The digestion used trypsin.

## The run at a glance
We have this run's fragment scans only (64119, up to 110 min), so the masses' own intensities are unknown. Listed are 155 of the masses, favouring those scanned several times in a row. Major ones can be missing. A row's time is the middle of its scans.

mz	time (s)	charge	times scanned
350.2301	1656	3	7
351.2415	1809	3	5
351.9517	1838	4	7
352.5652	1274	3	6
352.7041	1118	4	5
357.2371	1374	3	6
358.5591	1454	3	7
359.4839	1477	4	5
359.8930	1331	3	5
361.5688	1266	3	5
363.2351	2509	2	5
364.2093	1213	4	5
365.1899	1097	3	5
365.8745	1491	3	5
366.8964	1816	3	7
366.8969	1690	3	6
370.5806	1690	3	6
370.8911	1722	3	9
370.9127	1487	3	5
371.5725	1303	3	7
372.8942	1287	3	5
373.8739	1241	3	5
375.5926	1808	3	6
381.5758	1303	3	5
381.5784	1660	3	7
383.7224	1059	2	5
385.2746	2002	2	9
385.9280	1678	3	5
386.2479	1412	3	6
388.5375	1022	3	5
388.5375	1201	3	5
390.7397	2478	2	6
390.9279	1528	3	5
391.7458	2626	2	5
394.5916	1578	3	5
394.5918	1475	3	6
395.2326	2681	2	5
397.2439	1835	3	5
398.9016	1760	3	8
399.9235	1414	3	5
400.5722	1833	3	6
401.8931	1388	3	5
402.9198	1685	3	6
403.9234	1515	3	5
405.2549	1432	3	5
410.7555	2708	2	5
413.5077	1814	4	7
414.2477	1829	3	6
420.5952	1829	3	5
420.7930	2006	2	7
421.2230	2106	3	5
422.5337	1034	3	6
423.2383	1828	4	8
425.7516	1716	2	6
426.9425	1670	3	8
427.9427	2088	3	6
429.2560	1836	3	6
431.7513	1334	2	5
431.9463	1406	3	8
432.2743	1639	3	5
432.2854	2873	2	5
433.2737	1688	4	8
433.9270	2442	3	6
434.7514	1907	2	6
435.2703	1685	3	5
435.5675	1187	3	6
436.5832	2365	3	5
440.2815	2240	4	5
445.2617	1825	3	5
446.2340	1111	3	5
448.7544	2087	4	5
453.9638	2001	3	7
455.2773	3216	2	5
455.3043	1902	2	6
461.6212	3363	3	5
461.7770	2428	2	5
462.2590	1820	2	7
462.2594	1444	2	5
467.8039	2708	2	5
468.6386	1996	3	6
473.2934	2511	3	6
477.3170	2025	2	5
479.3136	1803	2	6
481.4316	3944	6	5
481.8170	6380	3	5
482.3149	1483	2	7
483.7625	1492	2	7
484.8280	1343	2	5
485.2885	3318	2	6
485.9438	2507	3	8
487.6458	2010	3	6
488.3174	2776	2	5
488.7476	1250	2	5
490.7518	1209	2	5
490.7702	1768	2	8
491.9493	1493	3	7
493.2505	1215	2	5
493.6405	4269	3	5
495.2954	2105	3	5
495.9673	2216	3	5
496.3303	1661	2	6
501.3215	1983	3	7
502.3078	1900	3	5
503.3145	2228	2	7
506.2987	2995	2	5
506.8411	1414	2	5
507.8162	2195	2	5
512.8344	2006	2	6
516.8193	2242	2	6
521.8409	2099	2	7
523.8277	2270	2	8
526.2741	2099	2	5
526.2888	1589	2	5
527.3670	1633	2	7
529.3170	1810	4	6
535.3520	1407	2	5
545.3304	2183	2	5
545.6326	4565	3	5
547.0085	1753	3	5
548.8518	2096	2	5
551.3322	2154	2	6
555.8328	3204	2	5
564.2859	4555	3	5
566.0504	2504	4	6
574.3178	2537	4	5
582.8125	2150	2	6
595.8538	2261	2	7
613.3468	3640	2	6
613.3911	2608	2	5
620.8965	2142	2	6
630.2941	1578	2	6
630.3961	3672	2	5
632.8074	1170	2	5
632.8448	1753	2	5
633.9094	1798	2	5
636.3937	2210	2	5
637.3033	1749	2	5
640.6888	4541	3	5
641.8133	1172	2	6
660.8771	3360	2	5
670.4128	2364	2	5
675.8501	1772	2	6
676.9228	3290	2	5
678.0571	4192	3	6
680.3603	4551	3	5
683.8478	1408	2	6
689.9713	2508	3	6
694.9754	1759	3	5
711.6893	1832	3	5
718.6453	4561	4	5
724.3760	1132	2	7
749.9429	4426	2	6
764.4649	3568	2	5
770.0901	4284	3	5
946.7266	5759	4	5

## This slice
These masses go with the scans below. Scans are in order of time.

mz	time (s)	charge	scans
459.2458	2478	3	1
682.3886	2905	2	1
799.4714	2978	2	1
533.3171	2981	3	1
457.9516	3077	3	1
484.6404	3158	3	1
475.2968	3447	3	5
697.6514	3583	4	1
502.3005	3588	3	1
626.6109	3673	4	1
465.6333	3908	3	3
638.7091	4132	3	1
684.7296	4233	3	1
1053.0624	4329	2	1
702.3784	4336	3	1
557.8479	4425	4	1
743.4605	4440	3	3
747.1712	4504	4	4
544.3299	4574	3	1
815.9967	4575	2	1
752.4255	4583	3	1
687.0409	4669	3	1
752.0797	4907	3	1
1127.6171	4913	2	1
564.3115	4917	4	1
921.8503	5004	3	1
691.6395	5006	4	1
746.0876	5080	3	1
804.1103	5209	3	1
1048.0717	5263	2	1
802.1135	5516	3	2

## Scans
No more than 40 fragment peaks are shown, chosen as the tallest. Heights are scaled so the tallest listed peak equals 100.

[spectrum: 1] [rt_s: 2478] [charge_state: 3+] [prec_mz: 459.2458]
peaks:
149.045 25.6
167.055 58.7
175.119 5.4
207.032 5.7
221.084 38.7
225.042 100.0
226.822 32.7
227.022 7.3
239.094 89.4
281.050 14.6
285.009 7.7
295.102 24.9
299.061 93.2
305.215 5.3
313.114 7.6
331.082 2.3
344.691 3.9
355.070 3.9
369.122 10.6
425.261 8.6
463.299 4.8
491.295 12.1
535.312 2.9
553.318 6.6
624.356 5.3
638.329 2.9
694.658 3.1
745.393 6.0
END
Ranking:
1. (tmtpro)-WM(ox)NAQHLR (90%)
Annotation: b1 at 491.295, y3 at 425.261, y4 at 553.318, y1 at 175.119, whole tag at 305.215, y5 at 624.356, a1 at 463.299, y4-H2O at 535.312, b2 at 638.329

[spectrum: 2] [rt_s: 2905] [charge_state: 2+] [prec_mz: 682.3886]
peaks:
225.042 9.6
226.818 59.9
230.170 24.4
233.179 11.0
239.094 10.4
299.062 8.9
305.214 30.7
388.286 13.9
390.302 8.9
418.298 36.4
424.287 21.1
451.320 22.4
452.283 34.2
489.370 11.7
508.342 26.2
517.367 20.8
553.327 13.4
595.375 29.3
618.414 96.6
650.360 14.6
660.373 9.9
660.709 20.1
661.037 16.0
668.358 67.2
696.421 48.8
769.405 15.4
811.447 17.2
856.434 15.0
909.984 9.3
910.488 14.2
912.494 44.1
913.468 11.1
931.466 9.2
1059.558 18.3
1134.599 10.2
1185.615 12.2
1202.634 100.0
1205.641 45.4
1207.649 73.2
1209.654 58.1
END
Ranking:
1. (tmtpro)-FTDTSGK(tmtpro) (99%)
Annotation: b3 at 668.358, y4 at 696.421, y6 at 912.494, b1 at 452.283, whole tag at 305.214, y3 at 595.375, y2 at 508.342, y1 at 451.320, a1 at 424.287, y5 at 811.447, b4 at 769.405, b5 at 856.434, b2 at 553.327

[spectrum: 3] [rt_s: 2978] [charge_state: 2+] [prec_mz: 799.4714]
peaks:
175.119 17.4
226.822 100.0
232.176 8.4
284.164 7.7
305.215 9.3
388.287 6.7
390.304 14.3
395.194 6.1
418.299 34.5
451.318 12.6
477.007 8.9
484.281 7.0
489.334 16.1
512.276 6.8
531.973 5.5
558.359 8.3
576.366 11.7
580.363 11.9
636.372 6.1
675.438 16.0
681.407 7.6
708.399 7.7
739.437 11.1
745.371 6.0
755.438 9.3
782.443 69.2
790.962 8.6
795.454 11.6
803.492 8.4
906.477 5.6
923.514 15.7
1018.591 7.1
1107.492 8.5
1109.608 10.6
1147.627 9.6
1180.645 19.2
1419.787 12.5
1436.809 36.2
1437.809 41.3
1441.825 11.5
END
Ranking:
1. (tmtpro)-IASVQNTQ(deam)K(tmtpro) (99%)
Annotation: b1 at 418.299, y8 at 1180.645, b2 at 489.334, b4 at 675.438, y5 at 923.514, a1 at 390.304, y1 at 451.318, y2 at 580.363, b3 at 576.366, y4 at 795.454, y7 at 1109.608, b8 at 1147.627, whole tag at 305.215, precursor-NH3^2 at 790.962, b5 at 803.492, b3-H2O at 558.359, y3 at 681.407, b7 at 1018.591, y5-NH3 at 906.477

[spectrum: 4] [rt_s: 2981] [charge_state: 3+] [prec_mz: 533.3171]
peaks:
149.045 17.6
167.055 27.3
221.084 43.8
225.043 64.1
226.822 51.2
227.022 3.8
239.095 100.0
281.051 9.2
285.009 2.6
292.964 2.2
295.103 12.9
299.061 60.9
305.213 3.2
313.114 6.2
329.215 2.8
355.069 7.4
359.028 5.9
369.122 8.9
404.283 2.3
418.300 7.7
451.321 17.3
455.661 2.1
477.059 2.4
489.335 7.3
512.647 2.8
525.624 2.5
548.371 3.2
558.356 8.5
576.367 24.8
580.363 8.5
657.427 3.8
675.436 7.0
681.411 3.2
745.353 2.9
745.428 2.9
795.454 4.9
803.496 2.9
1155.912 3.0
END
Same neutral mass as scan 3, in a different charge state and at about the same time. Shared peaks include that scan's b2, b3, b4, b5, y1, y2, y3 and y4.
Ranking:
1. (tmtpro)-IASVQNTQ(deam)K(tmtpro) (99%)
Annotation: b3 at 576.367, y1 at 451.321, y2 at 580.363, b3-H2O at 558.356, b1 at 418.300, b2 at 489.335, b4 at 675.436, y4 at 795.454, b4-H2O at 657.427, y3 at 681.411, whole tag at 305.213, a3 at 548.371, b5 at 803.496

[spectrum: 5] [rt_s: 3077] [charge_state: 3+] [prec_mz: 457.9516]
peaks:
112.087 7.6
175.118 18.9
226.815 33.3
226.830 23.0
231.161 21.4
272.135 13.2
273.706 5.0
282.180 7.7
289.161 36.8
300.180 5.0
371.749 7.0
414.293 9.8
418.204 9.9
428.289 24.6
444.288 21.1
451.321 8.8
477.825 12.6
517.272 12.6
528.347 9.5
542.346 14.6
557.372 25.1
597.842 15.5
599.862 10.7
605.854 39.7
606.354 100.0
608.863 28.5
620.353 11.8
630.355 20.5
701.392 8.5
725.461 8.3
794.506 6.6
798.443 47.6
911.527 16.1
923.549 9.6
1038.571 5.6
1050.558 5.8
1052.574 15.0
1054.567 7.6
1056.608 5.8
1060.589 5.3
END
Ranking:
1. (tmtpro)-RIPALVENR (99%)
Annotation: y7 at 798.443, y2 at 289.161, b2-NH3 at 557.372, b5^2 at 428.289, b1^2 at 231.161, y5 at 630.355, y1 at 175.118, y8 at 911.527, b7^2 at 542.346, y2-NH3 at 272.135, b6^2 at 477.825, y4 at 517.272, y3 at 418.204, y6 at 701.392, b4-NH3 at 725.461, int(IPA) at 282.180, Imm-R-NH3 at 112.087, b4^2 at 371.749

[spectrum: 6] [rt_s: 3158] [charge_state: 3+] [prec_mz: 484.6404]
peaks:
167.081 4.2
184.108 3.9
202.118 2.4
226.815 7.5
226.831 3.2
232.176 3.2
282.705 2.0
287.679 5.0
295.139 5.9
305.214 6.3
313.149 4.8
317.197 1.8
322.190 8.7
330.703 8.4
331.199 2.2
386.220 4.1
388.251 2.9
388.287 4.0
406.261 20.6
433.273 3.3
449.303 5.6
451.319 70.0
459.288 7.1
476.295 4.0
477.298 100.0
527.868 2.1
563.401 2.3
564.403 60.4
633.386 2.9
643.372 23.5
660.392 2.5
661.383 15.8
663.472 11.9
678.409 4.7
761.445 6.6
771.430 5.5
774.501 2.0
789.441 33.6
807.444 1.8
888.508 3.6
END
Ranking:
1. (tmtpro)-TAPSQVLK(tmtpro) (99%)
Annotation: b2 at 477.298, y1 at 451.319, y2 at 564.403, b5 at 789.441, b4-H2O at 643.372, b1 at 406.261, b4 at 661.383, y3 at 663.472, b2-H2O at 459.288, a5 at 761.445, whole tag at 305.214, int(PSQ-H2O) at 295.139, a2 at 449.303, b5-H2O at 771.430, int(PSQ) at 313.149, b6 at 888.508, a4 at 633.386, y2^2 at 282.705, y4-NH3 at 774.501

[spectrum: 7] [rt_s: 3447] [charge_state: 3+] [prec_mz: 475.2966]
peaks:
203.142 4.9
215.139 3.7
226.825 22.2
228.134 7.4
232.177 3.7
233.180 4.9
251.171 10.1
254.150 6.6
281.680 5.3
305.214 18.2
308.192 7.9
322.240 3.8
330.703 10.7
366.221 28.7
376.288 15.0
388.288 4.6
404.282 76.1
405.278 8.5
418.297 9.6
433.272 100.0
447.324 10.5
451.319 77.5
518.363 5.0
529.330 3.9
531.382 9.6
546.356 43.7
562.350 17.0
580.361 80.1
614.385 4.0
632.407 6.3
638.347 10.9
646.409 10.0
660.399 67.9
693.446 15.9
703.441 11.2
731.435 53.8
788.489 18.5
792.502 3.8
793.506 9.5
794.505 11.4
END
Ranking:
1. (tmtpro)-QLNALEK(tmtpro) (99%)
Annotation: b1 at 433.272, y2 at 580.361, y1 at 451.319, b3 at 660.399, b4 at 731.435, b2 at 546.356, whole tag at 305.214, y2-H2O at 562.350, y3 at 693.446, a4 at 703.441, a1 at 405.278, int(LN) at 228.134, a3 at 632.407, y2-H2O^2 at 281.680, a2 at 518.363, b2-NH3 at 529.330

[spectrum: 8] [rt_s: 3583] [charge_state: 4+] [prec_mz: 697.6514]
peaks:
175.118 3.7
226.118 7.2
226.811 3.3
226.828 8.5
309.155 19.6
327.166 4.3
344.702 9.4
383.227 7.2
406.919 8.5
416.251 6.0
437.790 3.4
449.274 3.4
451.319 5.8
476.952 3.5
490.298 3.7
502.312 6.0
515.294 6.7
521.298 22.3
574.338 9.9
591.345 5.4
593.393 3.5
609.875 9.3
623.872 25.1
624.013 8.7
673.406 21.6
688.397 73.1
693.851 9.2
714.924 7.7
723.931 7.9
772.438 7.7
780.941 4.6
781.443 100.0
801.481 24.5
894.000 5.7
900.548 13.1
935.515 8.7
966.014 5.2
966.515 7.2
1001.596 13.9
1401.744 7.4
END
Ranking:
1. (tmtpro)-K(tmtpro)HESGVVTDPQTVLPTTTLR (99%)
Annotation: b9^2 at 781.443, y6 at 688.397, b6^2 at 623.872, y7 at 801.481, b9^3 at 521.298, b7^2 at 673.406, int(PQT-H2O) at 309.155, y9 at 1001.596, y8 at 900.548, b5^2 at 574.338, y6^2 at 344.702, b12-H2O^2 at 935.515, b8^2 at 723.931, b8-H2O^2 at 714.924, b9-H2O^2 at 772.438, int(PQ) at 226.118, b5^3 at 383.227, b3^2 at 502.312, b6^3 at 416.251, b11^2 at 894.000, y5 at 591.345, int(PQT) at 327.166, y4 at 490.298, y1 at 175.118, b2^2 at 437.790, b7^3 at 449.274

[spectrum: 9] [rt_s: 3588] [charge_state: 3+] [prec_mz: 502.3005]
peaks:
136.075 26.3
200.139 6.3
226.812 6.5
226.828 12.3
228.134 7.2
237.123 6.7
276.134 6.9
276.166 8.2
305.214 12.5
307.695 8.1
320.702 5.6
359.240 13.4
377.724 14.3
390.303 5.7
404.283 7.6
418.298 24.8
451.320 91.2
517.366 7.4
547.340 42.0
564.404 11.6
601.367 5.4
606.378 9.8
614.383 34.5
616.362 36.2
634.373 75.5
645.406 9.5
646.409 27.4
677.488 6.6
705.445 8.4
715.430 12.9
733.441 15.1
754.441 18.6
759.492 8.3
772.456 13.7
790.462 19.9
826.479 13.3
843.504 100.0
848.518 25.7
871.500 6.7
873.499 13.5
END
Ranking:
1. (tmtpro)-LESVGTYK(tmtpro) (99%)
Annotation: y1 at 451.320, b3 at 634.373, b2 at 547.340, b3-H2O at 616.362, y2 at 614.383, Imm-Y at 136.075, b1 at 418.298, b5 at 790.462, y4-H2O at 754.441, b4 at 733.441, y4-H2O^2 at 377.724, y4 at 772.456, b6-H2O at 873.499, y3 at 715.430, whole tag at 305.214, a3 at 606.378, a4 at 705.445, y2^2 at 307.695, a1 at 390.303

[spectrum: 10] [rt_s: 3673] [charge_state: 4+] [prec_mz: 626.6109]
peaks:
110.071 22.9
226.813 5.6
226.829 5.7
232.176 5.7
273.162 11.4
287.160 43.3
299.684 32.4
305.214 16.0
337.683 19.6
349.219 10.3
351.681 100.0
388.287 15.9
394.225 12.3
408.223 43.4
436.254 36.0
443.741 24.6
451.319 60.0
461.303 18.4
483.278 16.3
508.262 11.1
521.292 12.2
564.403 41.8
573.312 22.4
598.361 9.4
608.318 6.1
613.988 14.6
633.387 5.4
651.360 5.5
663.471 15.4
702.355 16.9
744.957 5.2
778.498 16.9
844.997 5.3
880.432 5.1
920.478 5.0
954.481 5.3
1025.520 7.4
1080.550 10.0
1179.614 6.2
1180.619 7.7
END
Ranking:
1. (tmtpro)-MHELAEK(tmtpro)NYDVIK(tmtpro) with an M+1 precursor (99%)
Annotation: b3^2 at 351.681, y1 at 451.319, b4^2 at 408.223, b2^2 at 287.160, y2 at 564.403, b1 at 436.254, b5^2 at 443.741, Imm-H at 110.071, b2 at 573.312, y4 at 778.498, b3 at 702.355, b7^3 at 483.278, whole tag at 305.214, y3 at 663.471, b10^3 at 613.988, b8^3 at 521.292, b6^2 at 508.262, int(AEK(tmtpro)) at 633.387, b10^2 at 920.478

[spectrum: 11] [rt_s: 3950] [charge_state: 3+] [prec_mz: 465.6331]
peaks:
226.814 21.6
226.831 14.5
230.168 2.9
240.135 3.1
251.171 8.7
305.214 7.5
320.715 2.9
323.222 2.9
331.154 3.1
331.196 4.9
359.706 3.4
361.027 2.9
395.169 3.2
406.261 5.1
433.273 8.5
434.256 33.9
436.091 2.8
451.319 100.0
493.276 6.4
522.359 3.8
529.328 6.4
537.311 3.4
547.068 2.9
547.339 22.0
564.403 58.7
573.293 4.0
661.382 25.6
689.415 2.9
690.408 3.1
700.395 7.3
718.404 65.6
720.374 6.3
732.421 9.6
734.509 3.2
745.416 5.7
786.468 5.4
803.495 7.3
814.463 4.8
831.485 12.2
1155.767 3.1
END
Ranking:
1. (tmtpro)-EINGLIK(tmtpro) (95%)
Annotation: y1 at 451.319, b4 at 718.404, y2 at 564.403, b1 at 434.256, b3 at 661.382, b2 at 547.339, b5 at 831.485, whole tag at 305.214, b4-H2O at 700.395, a5 at 803.495, b2-H2O at 529.328, a1 at 406.261, b5-NH3 at 814.463, y4 at 734.509, a4 at 690.408

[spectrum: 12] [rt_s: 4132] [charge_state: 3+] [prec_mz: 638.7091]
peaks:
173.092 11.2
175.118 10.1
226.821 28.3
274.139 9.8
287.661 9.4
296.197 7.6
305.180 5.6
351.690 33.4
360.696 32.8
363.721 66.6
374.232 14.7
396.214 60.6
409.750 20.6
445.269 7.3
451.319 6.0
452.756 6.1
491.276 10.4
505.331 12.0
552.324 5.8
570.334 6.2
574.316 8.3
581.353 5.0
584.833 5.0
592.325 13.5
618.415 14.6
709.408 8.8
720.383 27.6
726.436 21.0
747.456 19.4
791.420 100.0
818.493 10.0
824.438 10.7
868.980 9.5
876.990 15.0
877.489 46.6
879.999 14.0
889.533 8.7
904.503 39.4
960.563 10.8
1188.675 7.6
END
Ranking:
1. (tmtpro)-SLIEAAAIDGAGPIRR (99%)
Annotation: y7^2 at 363.721, y7 at 726.436, b4 at 747.456, b3 at 618.415, b2 at 505.331, b7 at 960.563, y8-NH3 at 824.438, y1 at 175.118, b5 at 818.493, y7-NH3 at 709.408, b6 at 889.533, b9 at 1188.675, y5-NH3 at 581.353

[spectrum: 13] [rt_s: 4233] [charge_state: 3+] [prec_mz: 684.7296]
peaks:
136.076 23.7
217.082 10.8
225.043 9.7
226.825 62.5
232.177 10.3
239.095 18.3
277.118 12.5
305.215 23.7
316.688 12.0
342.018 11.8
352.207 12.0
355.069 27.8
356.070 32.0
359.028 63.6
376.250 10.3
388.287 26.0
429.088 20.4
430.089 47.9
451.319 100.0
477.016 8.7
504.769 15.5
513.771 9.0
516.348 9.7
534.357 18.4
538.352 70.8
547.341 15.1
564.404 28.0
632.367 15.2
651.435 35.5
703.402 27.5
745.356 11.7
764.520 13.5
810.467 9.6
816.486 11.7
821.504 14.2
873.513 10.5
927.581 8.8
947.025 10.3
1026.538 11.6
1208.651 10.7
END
Ranking:
1. (tmtpro)-AQQAIGLNMEQIK(tmtpro) (99%)
Annotation: y1 at 451.319, y2 at 564.404, b4 at 703.402, whole tag at 305.215, b3 at 632.367, y4 at 821.504, b5 at 816.486, b6 at 873.513, b1 at 376.250

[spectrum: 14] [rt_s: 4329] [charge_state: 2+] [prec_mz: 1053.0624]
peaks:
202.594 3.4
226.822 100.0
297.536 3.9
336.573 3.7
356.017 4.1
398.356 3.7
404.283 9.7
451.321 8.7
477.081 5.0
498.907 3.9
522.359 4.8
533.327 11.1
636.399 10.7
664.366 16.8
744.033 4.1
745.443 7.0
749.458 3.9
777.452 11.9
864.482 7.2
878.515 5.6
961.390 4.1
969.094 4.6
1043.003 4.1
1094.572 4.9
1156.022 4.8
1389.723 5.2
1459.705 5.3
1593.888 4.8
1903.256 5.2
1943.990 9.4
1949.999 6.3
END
Ranking:
1. (tmtpro)-VEMISFSEGNAGGAK(tmtpro) (70%)
2. (tmtpro)-VEMLSFSEGNAGGAK(tmtpro) (25%)
Mass alone cannot separate the I and L versions.
Annotation (first sequence): b3 at 664.366, b4 at 777.452, b2 at 533.327, y4 at 636.399, b1 at 404.283, y1 at 451.321, b5 at 864.482, y9 at 1094.572, y2 at 522.359, a4 at 749.458

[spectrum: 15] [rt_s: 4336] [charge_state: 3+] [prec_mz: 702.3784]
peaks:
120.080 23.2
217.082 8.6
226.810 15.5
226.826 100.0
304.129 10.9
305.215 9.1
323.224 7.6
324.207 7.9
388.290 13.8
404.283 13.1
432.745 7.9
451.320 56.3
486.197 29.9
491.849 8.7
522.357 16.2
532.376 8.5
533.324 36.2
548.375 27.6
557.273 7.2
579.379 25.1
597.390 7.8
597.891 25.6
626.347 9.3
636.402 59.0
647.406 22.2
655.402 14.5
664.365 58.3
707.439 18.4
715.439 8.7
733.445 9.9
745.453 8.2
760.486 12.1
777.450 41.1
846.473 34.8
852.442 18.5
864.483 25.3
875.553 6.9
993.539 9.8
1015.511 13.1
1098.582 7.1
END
Ranking:
1. (tmtpro)-VEMISFSEGNAGGAK(tmtpro) (70%)
2. (tmtpro)-VEMLSFSEGNAGGAK(tmtpro) (25%)
Mass alone cannot separate the I and L versions.
Annotation (first sequence): y4 at 636.402, b3 at 664.365, y1 at 451.320, b4 at 777.450, b2 at 533.324, b5-H2O at 846.473, b5 at 864.483, y3 at 579.379, Imm-F at 120.080, y5 at 707.439, y2 at 522.357, b1 at 404.283, b6-H2O at 993.539, whole tag at 305.215, int(SE) at 217.082, b7 at 1098.582

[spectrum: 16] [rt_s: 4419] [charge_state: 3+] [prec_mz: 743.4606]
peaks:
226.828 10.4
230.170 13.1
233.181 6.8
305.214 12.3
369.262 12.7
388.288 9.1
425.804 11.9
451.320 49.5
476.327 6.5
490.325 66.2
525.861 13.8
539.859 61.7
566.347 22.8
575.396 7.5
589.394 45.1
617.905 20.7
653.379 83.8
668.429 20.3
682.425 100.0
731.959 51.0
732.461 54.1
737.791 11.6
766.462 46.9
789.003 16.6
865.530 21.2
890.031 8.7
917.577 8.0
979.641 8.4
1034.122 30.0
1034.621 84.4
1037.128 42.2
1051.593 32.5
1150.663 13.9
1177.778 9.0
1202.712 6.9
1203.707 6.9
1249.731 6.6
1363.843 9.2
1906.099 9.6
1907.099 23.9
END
Ranking:
1. (tmtpro)-K(tmtpro)IEVVGEVISDK(tmtpro) (99%)
Annotation: b7^2 at 682.425, y3 at 653.379, b3^2 at 490.325, b4^2 at 539.859, b8^2 M+1 at 732.461, b8^2 at 731.959, y1 at 451.320, y4 at 766.462, b5^2 at 589.394, y7 at 1051.593, y2 at 566.347, y5 at 865.530, b6^2 at 617.905, y8 at 1150.663, b1^2 at 369.262, whole tag at 305.214, b2^2 at 425.804, precursor-NH3^3 at 737.791, b7 at 1363.843, b5 at 1177.778, b3 at 979.641, y9 at 1249.731

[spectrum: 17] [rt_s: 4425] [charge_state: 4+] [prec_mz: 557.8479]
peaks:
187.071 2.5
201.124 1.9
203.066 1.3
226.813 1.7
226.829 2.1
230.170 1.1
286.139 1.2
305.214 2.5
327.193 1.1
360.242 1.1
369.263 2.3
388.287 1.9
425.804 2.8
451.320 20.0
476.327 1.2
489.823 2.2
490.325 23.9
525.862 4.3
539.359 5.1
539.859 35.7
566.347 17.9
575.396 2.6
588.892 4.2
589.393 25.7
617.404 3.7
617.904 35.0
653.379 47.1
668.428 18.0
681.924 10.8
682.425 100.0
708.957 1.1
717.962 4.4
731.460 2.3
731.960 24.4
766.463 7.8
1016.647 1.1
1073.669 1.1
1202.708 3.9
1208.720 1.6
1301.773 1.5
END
Same neutral mass as scan 16, at another charge and at about the same time. Shared peaks include scan 16's b5^2, b6^2, b7^2, b8^2, y1, y2, y3 and y4.
Ranking:
1. (tmtpro)-K(tmtpro)IEVVGEVISDK(tmtpro) (99%)
Annotation: b7^2 at 682.425, y3 at 653.379, b4^2 at 539.859, b6^2 at 617.904, b5^2 at 589.393, b8^2 at 731.960, b3^2 at 490.325, y1 at 451.320, y2 at 566.347, y4 at 766.463, b2^2 at 425.804, int(GE) at 187.071, whole tag at 305.214, b1^2 at 369.263, int(IS) at 201.124, int(SD) at 203.066, int(VGE) at 286.139, y3^2 at 327.193

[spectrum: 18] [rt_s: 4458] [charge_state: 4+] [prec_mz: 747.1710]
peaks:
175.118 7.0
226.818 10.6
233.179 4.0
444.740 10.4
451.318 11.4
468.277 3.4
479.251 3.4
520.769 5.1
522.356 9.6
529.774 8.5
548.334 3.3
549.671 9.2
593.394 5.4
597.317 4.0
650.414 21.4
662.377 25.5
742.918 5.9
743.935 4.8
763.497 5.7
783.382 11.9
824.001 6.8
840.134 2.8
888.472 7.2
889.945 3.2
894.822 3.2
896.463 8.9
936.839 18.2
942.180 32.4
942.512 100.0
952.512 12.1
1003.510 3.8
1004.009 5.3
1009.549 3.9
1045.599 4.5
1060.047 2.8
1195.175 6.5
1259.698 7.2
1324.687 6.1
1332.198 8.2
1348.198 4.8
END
Ranking:
1. (tmtpro)-YEGEIIQSDRPGENILLFK(tmtpro)R (99%)
Annotation: b4 at 783.382, y11^3 at 549.671, b5 at 896.463, y19^2 at 1259.698, y1 at 175.118, y11^2 at 824.001, y18^2 at 1195.175, precursor-NH3^4 at 742.918, b15^2 M+1 at 1004.009, y15^2 at 1045.599, b2 at 597.317, b6 at 1009.549, b15^2 at 1003.510, b1 at 468.277, b13^2 at 889.945, y19^3 at 840.134, b16^2 at 1060.047

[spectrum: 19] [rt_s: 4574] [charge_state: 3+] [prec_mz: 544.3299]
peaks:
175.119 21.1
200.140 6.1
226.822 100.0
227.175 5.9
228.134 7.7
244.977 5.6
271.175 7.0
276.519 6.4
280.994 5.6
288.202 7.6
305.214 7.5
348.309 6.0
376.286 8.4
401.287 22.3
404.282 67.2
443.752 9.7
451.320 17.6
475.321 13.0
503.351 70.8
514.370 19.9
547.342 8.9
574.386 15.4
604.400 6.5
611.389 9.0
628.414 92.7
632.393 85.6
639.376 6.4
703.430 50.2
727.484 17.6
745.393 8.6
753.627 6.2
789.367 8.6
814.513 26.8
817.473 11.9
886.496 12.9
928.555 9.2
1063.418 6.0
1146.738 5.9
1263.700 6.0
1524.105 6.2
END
Ranking:
1. (tmtpro)-VVEANSVNLILR (99%)
Annotation: y5 at 628.414, b3 at 632.393, b2 at 503.351, b1 at 404.282, b4 at 703.430, y7 at 814.513, y3 at 401.287, y1 at 175.119, y4 at 514.370, y6 at 727.484, b6-H2O at 886.496, b5 at 817.473, y8 at 928.555, y5-NH3 at 611.389, a1 at 376.286, int(NL) at 228.134, y2 at 288.202, whole tag at 305.214, y2-NH3 at 271.175, a3 at 604.400, int(NL-CO) at 200.140, int(LI) at 227.175

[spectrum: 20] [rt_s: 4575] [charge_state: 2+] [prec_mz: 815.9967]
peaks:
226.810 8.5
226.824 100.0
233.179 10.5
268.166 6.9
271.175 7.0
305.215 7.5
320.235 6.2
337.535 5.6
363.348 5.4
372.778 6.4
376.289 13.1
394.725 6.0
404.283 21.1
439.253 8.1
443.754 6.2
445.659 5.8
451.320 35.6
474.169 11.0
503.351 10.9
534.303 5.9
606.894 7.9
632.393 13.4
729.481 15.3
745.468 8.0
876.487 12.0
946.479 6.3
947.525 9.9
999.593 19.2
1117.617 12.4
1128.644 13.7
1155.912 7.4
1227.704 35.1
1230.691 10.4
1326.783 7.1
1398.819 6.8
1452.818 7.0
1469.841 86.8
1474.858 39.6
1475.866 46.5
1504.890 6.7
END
The same neutral mass as scan 19, at another charge and at about the same time. Recurring here: scan 19's b1, b2 and b3.
Ranking:
1. (tmtpro)-VVEANSVNLILR (90%)
Annotation: y11 at 1227.704, b1 at 404.283, y9 at 999.593, y10 at 1128.644, b3 at 632.393, a1 at 376.289, b8 at 1117.617, b2 at 503.351, b9 at 1230.691, whole tag at 305.215, y2-NH3 at 271.175

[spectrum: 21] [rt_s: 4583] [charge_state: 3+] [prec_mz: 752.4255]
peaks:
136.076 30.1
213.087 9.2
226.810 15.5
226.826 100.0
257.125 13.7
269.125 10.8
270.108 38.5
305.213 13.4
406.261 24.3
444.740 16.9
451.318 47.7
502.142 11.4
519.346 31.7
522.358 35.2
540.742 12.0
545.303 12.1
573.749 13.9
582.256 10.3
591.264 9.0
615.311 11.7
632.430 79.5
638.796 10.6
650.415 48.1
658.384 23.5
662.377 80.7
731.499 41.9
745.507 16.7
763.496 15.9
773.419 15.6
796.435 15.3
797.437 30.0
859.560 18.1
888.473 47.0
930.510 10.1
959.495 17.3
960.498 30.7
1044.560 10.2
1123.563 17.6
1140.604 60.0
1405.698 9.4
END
Ranking:
1. (tmtpro)-TLLVQQQPNGVDLEGLAR (99%)
Annotation: b3 at 632.430, y11 at 1140.604, b4 at 731.499, b2 at 519.346, b1 at 406.261, y6 at 658.384, b5 at 859.560, y11-NH3 at 1123.563, y7 at 773.419, whole tag at 305.213, y5 at 545.303, int(PNG) at 269.125

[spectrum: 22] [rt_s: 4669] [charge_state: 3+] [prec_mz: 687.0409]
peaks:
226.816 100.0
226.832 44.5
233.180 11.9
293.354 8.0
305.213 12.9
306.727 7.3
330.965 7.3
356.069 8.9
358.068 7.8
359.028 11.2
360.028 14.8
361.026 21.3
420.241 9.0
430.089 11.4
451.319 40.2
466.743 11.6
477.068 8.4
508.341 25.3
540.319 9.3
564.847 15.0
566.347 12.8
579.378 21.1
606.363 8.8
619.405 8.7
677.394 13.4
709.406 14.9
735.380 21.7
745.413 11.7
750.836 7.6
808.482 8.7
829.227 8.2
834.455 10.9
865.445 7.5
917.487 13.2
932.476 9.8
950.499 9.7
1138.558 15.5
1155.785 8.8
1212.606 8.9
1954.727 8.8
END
Ranking:
1. (tmtpro)-MAVAESGMGIIEDK(tmtpro) (99%)
Annotation: y1 at 451.319, b9 at 1138.558, b4 at 677.394, whole tag at 305.213, y2 at 566.347, b7-H2O at 932.476, b7 at 950.499, b3 at 606.363, y4 at 808.482

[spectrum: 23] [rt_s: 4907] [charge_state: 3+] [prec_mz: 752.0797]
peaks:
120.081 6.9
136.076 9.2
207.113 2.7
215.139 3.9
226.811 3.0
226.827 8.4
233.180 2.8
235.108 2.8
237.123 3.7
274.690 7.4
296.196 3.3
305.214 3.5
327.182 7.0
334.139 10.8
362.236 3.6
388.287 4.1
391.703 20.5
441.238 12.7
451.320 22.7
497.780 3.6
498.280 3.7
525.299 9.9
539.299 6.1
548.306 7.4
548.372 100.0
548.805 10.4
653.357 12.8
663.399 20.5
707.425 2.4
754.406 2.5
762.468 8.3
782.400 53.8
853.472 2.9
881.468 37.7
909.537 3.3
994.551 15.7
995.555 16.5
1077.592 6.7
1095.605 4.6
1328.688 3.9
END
Ranking:
1. (tmtpro)-GYQEVITYSFVDPK(tmtpro) (99%)
Annotation: y2 at 548.372, b4 at 782.400, b5 at 881.468, y1 at 451.320, y3 at 663.399, b6 M+1 at 995.555, b6 at 994.551, b3 at 653.357, b2 at 525.299, Imm-Y at 136.076, y4 at 762.468, y2^2 at 274.690, Imm-F at 120.081, b7-H2O at 1077.592, b7 at 1095.605, int(IT) at 215.139, b1 at 362.236, whole tag at 305.214, y5 at 909.537, a5 at 853.472, int(SF) at 235.108, int(SF-CO) at 207.113, a4 at 754.406

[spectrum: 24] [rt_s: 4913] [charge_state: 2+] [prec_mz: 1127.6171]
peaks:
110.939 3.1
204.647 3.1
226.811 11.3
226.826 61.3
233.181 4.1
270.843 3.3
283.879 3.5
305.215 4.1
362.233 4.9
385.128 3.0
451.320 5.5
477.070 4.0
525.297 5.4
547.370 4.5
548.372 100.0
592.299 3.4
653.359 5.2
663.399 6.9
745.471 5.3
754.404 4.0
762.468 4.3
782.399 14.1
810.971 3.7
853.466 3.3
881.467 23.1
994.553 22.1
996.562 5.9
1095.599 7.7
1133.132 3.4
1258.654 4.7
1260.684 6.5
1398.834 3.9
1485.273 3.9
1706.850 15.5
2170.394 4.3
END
Same neutral mass as scan 23, in a different charge state and at about the same time. The peaks in common include that scan's b4, b5, b6, b7, y1, y2, y3 and y4.
Ranking:
1. (tmtpro)-GYQEVITYSFVDPK(tmtpro) (99%)
Annotation: y2 at 548.372, b5 at 881.467, b6 at 994.553, b12 at 1706.850, b4 at 782.399, b7 at 1095.599, y3 at 663.399, y8 at 1260.684, y6 at 996.562, y1 at 451.320, b2 at 525.297, b3 at 653.359, b1 at 362.233, b8 at 1258.654, y4 at 762.468, whole tag at 305.215, a4 at 754.404, a5 at 853.466

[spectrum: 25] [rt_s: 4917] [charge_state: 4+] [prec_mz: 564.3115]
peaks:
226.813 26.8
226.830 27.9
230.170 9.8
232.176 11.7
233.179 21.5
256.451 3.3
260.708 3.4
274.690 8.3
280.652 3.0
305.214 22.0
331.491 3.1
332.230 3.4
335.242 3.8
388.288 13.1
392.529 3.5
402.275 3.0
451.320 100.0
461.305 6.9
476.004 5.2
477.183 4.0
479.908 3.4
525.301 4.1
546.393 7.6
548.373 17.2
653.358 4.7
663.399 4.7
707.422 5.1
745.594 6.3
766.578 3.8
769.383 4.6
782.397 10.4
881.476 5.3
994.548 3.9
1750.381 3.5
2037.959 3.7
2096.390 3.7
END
The same neutral mass as scan 23, at another charge and at about the same time. Recurring here: scan 23's b3, b4, b5, b6, y1, y2, y2^2 and y3.
Ranking:
1. (tmtpro)-GYQEVITYSFVDPK(tmtpro) (99%)
Annotation: y1 at 451.320, whole tag at 305.214, y2 at 548.373, b4 at 782.397, y2^2 at 274.690, b5 at 881.476, y3 at 663.399, b3 at 653.358, b2 at 525.301, b6 at 994.548

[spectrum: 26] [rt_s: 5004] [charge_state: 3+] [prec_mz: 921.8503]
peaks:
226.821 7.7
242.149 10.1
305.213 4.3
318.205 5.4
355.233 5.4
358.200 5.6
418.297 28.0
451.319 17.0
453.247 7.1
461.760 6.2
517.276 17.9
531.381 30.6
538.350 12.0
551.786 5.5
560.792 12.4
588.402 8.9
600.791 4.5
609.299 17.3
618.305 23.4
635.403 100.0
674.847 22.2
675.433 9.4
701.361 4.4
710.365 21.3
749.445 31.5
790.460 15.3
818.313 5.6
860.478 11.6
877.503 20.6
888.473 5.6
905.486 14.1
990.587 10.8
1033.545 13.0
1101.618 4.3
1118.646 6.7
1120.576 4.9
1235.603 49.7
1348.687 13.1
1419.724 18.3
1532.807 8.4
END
Ranking:
1. (tmtpro)-LIGSDDQSDIALLQIQNPSK(tmtpro) (99%)
Annotation: y3 at 635.403, b9 at 1235.603, y4 at 749.445, b2 at 531.381, b1 at 418.297, y5 at 877.503, b11 at 1419.724, y1 at 451.319, b5 at 790.460, b6 at 905.486, b10 at 1348.687, b7 at 1033.545, y2 at 538.350, y5-NH3 at 860.478, y6 at 990.587, int(LQ) at 242.149, b4 at 675.433, b3 at 588.402, b12 at 1532.807, int(IQNP) at 453.247, y7 at 1118.646, int(LLQ) at 355.233, y3^2 at 318.205, b8 at 1120.576, y7-NH3 at 1101.618, whole tag at 305.213

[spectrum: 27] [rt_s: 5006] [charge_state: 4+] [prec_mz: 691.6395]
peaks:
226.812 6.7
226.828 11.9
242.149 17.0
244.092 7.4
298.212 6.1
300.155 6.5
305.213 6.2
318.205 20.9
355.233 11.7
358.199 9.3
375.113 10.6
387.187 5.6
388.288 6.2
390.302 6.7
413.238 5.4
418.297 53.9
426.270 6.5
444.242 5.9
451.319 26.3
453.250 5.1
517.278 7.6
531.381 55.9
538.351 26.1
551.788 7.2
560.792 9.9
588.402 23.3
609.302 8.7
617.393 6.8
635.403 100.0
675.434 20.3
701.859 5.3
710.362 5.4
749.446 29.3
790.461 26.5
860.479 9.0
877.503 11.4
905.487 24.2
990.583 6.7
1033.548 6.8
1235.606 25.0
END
The same neutral mass as scan 26, at another charge and at about the same time. Shared peaks include that scan's b9, y1, y2, y3, y3^2, y4, y5 and y6.
Ranking:
1. (tmtpro)-LIGSDDQSDIALLQIQNPSK(tmtpro) (99%)
Annotation: y3 at 635.403, b2 at 531.381, b1 at 418.297, y4 at 749.446, b5 at 790.461, y1 at 451.319, y2 at 538.351, b9 at 1235.606, b6 at 905.487, b3 at 588.402, y3^2 at 318.205, b4 at 675.434, int(LQ) at 242.149, int(LLQ) at 355.233, y5 at 877.503, int(GSDD) at 375.113, y5-NH3 at 860.479, int(DQ) at 244.092, y3-H2O at 617.393, b7 at 1033.548, y6 at 990.583, a1 at 390.302, int(DIA) at 300.155, int(ALLQ) at 426.270, whole tag at 305.213, int(IAL) at 298.212, int(SDIA) at 387.187, int(DIAL) at 413.238

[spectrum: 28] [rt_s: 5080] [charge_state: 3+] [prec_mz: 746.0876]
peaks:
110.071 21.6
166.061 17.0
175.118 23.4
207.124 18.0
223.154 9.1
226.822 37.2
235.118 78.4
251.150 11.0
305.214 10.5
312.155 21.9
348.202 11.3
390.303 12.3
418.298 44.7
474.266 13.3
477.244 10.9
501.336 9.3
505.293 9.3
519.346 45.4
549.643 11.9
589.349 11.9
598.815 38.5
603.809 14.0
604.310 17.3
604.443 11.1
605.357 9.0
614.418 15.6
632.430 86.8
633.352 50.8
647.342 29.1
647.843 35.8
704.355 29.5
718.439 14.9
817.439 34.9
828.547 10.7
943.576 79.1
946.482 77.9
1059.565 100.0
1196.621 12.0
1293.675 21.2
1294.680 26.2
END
Ranking:
1. (tmtpro)-ITLPVDPHLEITEIADR (99%)
Annotation: y9 at 1059.565, b3 at 632.430, b6 at 943.576, int(PH) at 235.118, y8 at 946.482, b2 at 519.346, b1 at 418.298, y10^2 at 598.815, y11^2 M+1 at 647.843, y7 at 817.439, y6 at 704.355, y11^2 at 647.342, y11 M+1 at 1294.680, y1 at 175.118, int(PVD) at 312.155, Imm-H at 110.071, y11 at 1293.675, int(PH-CO) at 207.124, b3-H2O at 614.418, y4 at 474.266, a1 at 390.303, y10 at 1196.621, b8^2 at 589.349, int(PHL) at 348.202, int(HL) at 251.150, int(PHLE) at 477.244, b5 at 828.547, whole tag at 305.214, b2-H2O at 501.336, int(HL-CO) at 223.154

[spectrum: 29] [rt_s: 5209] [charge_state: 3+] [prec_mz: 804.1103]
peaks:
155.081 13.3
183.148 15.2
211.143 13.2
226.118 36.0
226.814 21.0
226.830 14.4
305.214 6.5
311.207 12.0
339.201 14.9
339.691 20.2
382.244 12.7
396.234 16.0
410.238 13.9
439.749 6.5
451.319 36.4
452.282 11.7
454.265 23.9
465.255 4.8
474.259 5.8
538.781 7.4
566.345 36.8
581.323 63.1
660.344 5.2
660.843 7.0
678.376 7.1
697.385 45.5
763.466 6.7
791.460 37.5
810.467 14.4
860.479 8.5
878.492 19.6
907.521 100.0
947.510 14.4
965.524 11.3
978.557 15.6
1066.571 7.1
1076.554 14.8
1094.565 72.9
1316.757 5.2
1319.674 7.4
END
Ranking:
1. (tmtpro)-FEPLSSEPGALAPLMDK(tmtpro) (99%)
Annotation: y5 at 907.521, b7 at 1094.565, b2 at 581.323, y3 at 697.385, b4 at 791.460, y2 at 566.345, y1 at 451.319, int(PGA) at 226.118, y5^2 at 454.265, b5 at 878.492, y6 at 978.557, int(PL-CO) at 183.148, int(PGAL) at 339.201, b7-H2O at 1076.554, b6-H2O at 947.510, y4 at 810.467, int(PGALA) at 410.238, int(PG) at 155.081, int(PL) at 211.143, b1 at 452.282, b6 at 965.524, b5-H2O at 860.479, b10 at 1319.674, b3 at 678.376, a7 at 1066.571, a4 at 763.466, whole tag at 305.214, y10 at 1316.757

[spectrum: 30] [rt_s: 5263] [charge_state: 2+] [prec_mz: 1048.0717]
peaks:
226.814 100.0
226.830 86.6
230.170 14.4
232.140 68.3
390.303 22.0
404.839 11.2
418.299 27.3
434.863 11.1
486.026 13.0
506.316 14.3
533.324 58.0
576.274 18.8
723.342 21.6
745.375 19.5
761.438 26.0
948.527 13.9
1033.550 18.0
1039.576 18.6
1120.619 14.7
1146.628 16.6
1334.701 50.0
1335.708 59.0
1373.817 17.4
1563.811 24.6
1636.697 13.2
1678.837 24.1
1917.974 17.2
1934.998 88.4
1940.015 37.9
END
Ranking:
1. (tmtpro)-LDIDSQGLLLFTQDGR (99%)
Annotation: y2 at 232.140, y12 M+1 at 1335.708, b2 at 533.324, y12 at 1334.701, b1 at 418.299, b4 at 761.438, a1 at 390.303, y6 at 723.342, y5 at 576.274, b7 at 1033.550, b8 at 1146.628

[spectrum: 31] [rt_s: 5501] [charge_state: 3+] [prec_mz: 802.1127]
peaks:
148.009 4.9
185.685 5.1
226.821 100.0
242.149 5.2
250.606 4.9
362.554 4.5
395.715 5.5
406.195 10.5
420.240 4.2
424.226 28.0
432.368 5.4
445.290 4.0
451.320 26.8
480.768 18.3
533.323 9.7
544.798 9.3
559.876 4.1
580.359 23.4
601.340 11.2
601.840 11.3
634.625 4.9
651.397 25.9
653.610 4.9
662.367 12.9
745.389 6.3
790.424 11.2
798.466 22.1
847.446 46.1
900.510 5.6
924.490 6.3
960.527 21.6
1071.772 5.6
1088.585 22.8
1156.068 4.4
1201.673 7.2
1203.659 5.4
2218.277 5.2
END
Ranking:
1. (tmtpro)-DLEQGLQIYELFAEK(tmtpro) (99%)
Annotation: b5 at 847.446, y1 at 451.320, y3 at 651.397, y2 at 580.359, b7 at 1088.585, y4 at 798.466, b6 at 960.527, b3 at 662.367, b4 at 790.424, int(IYE) at 406.195, b2 at 533.323, b8 at 1201.673, y7 at 1203.659, int(LQ) at 242.149, b1 at 420.240

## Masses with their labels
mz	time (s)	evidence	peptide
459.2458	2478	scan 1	(tmtpro)-WM(ox)NAQHLR
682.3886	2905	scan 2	(tmtpro)-FTDTSGK(tmtpro)
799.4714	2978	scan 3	(tmtpro)-IASVQNTQ(deam)K(tmtpro)
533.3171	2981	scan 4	(tmtpro)-IASVQNTQ(deam)K(tmtpro)
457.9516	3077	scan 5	(tmtpro)-RIPALVENR
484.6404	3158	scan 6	(tmtpro)-TAPSQVLK(tmtpro)
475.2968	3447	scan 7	(tmtpro)-QLNALEK(tmtpro)
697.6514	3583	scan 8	(tmtpro)-K(tmtpro)HESGVVTDPQTVLPTTTLR
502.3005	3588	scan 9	(tmtpro)-LESVGTYK(tmtpro)
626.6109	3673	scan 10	(tmtpro)-MHELAEK(tmtpro)NYDVIK(tmtpro) with an M+1 precursor
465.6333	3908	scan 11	(tmtpro)-EINGLIK(tmtpro)
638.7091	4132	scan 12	(tmtpro)-SLIEAAAIDGAGPIRR
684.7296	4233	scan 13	(tmtpro)-AQQAIGLNMEQIK(tmtpro)
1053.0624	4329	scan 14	(tmtpro)-VEMISFSEGNAGGAK(tmtpro) (I or L uncertain)
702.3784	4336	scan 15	(tmtpro)-VEMISFSEGNAGGAK(tmtpro) (I or L uncertain)
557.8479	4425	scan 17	(tmtpro)-K(tmtpro)IEVVGEVISDK(tmtpro)
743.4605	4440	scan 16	(tmtpro)-K(tmtpro)IEVVGEVISDK(tmtpro)
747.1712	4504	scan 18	(tmtpro)-YEGEIIQSDRPGENILLFK(tmtpro)R
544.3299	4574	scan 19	(tmtpro)-VVEANSVNLILR
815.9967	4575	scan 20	(tmtpro)-VVEANSVNLILR
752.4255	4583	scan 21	(tmtpro)-TLLVQQQPNGVDLEGLAR
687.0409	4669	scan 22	(tmtpro)-MAVAESGMGIIEDK(tmtpro)
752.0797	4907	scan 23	(tmtpro)-GYQEVITYSFVDPK(tmtpro)
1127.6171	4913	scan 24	(tmtpro)-GYQEVITYSFVDPK(tmtpro)
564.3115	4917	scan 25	(tmtpro)-GYQEVITYSFVDPK(tmtpro)
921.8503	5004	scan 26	(tmtpro)-LIGSDDQSDIALLQIQNPSK(tmtpro)
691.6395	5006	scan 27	(tmtpro)-LIGSDDQSDIALLQIQNPSK(tmtpro)
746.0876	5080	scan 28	(tmtpro)-ITLPVDPHLEITEIADR
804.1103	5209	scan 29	(tmtpro)-FEPLSSEPGALAPLMDK(tmtpro)
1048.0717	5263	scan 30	(tmtpro)-LDIDSQGLLLFTQDGR
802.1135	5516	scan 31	(tmtpro)-DLEQGLQIYELFAEK(tmtpro)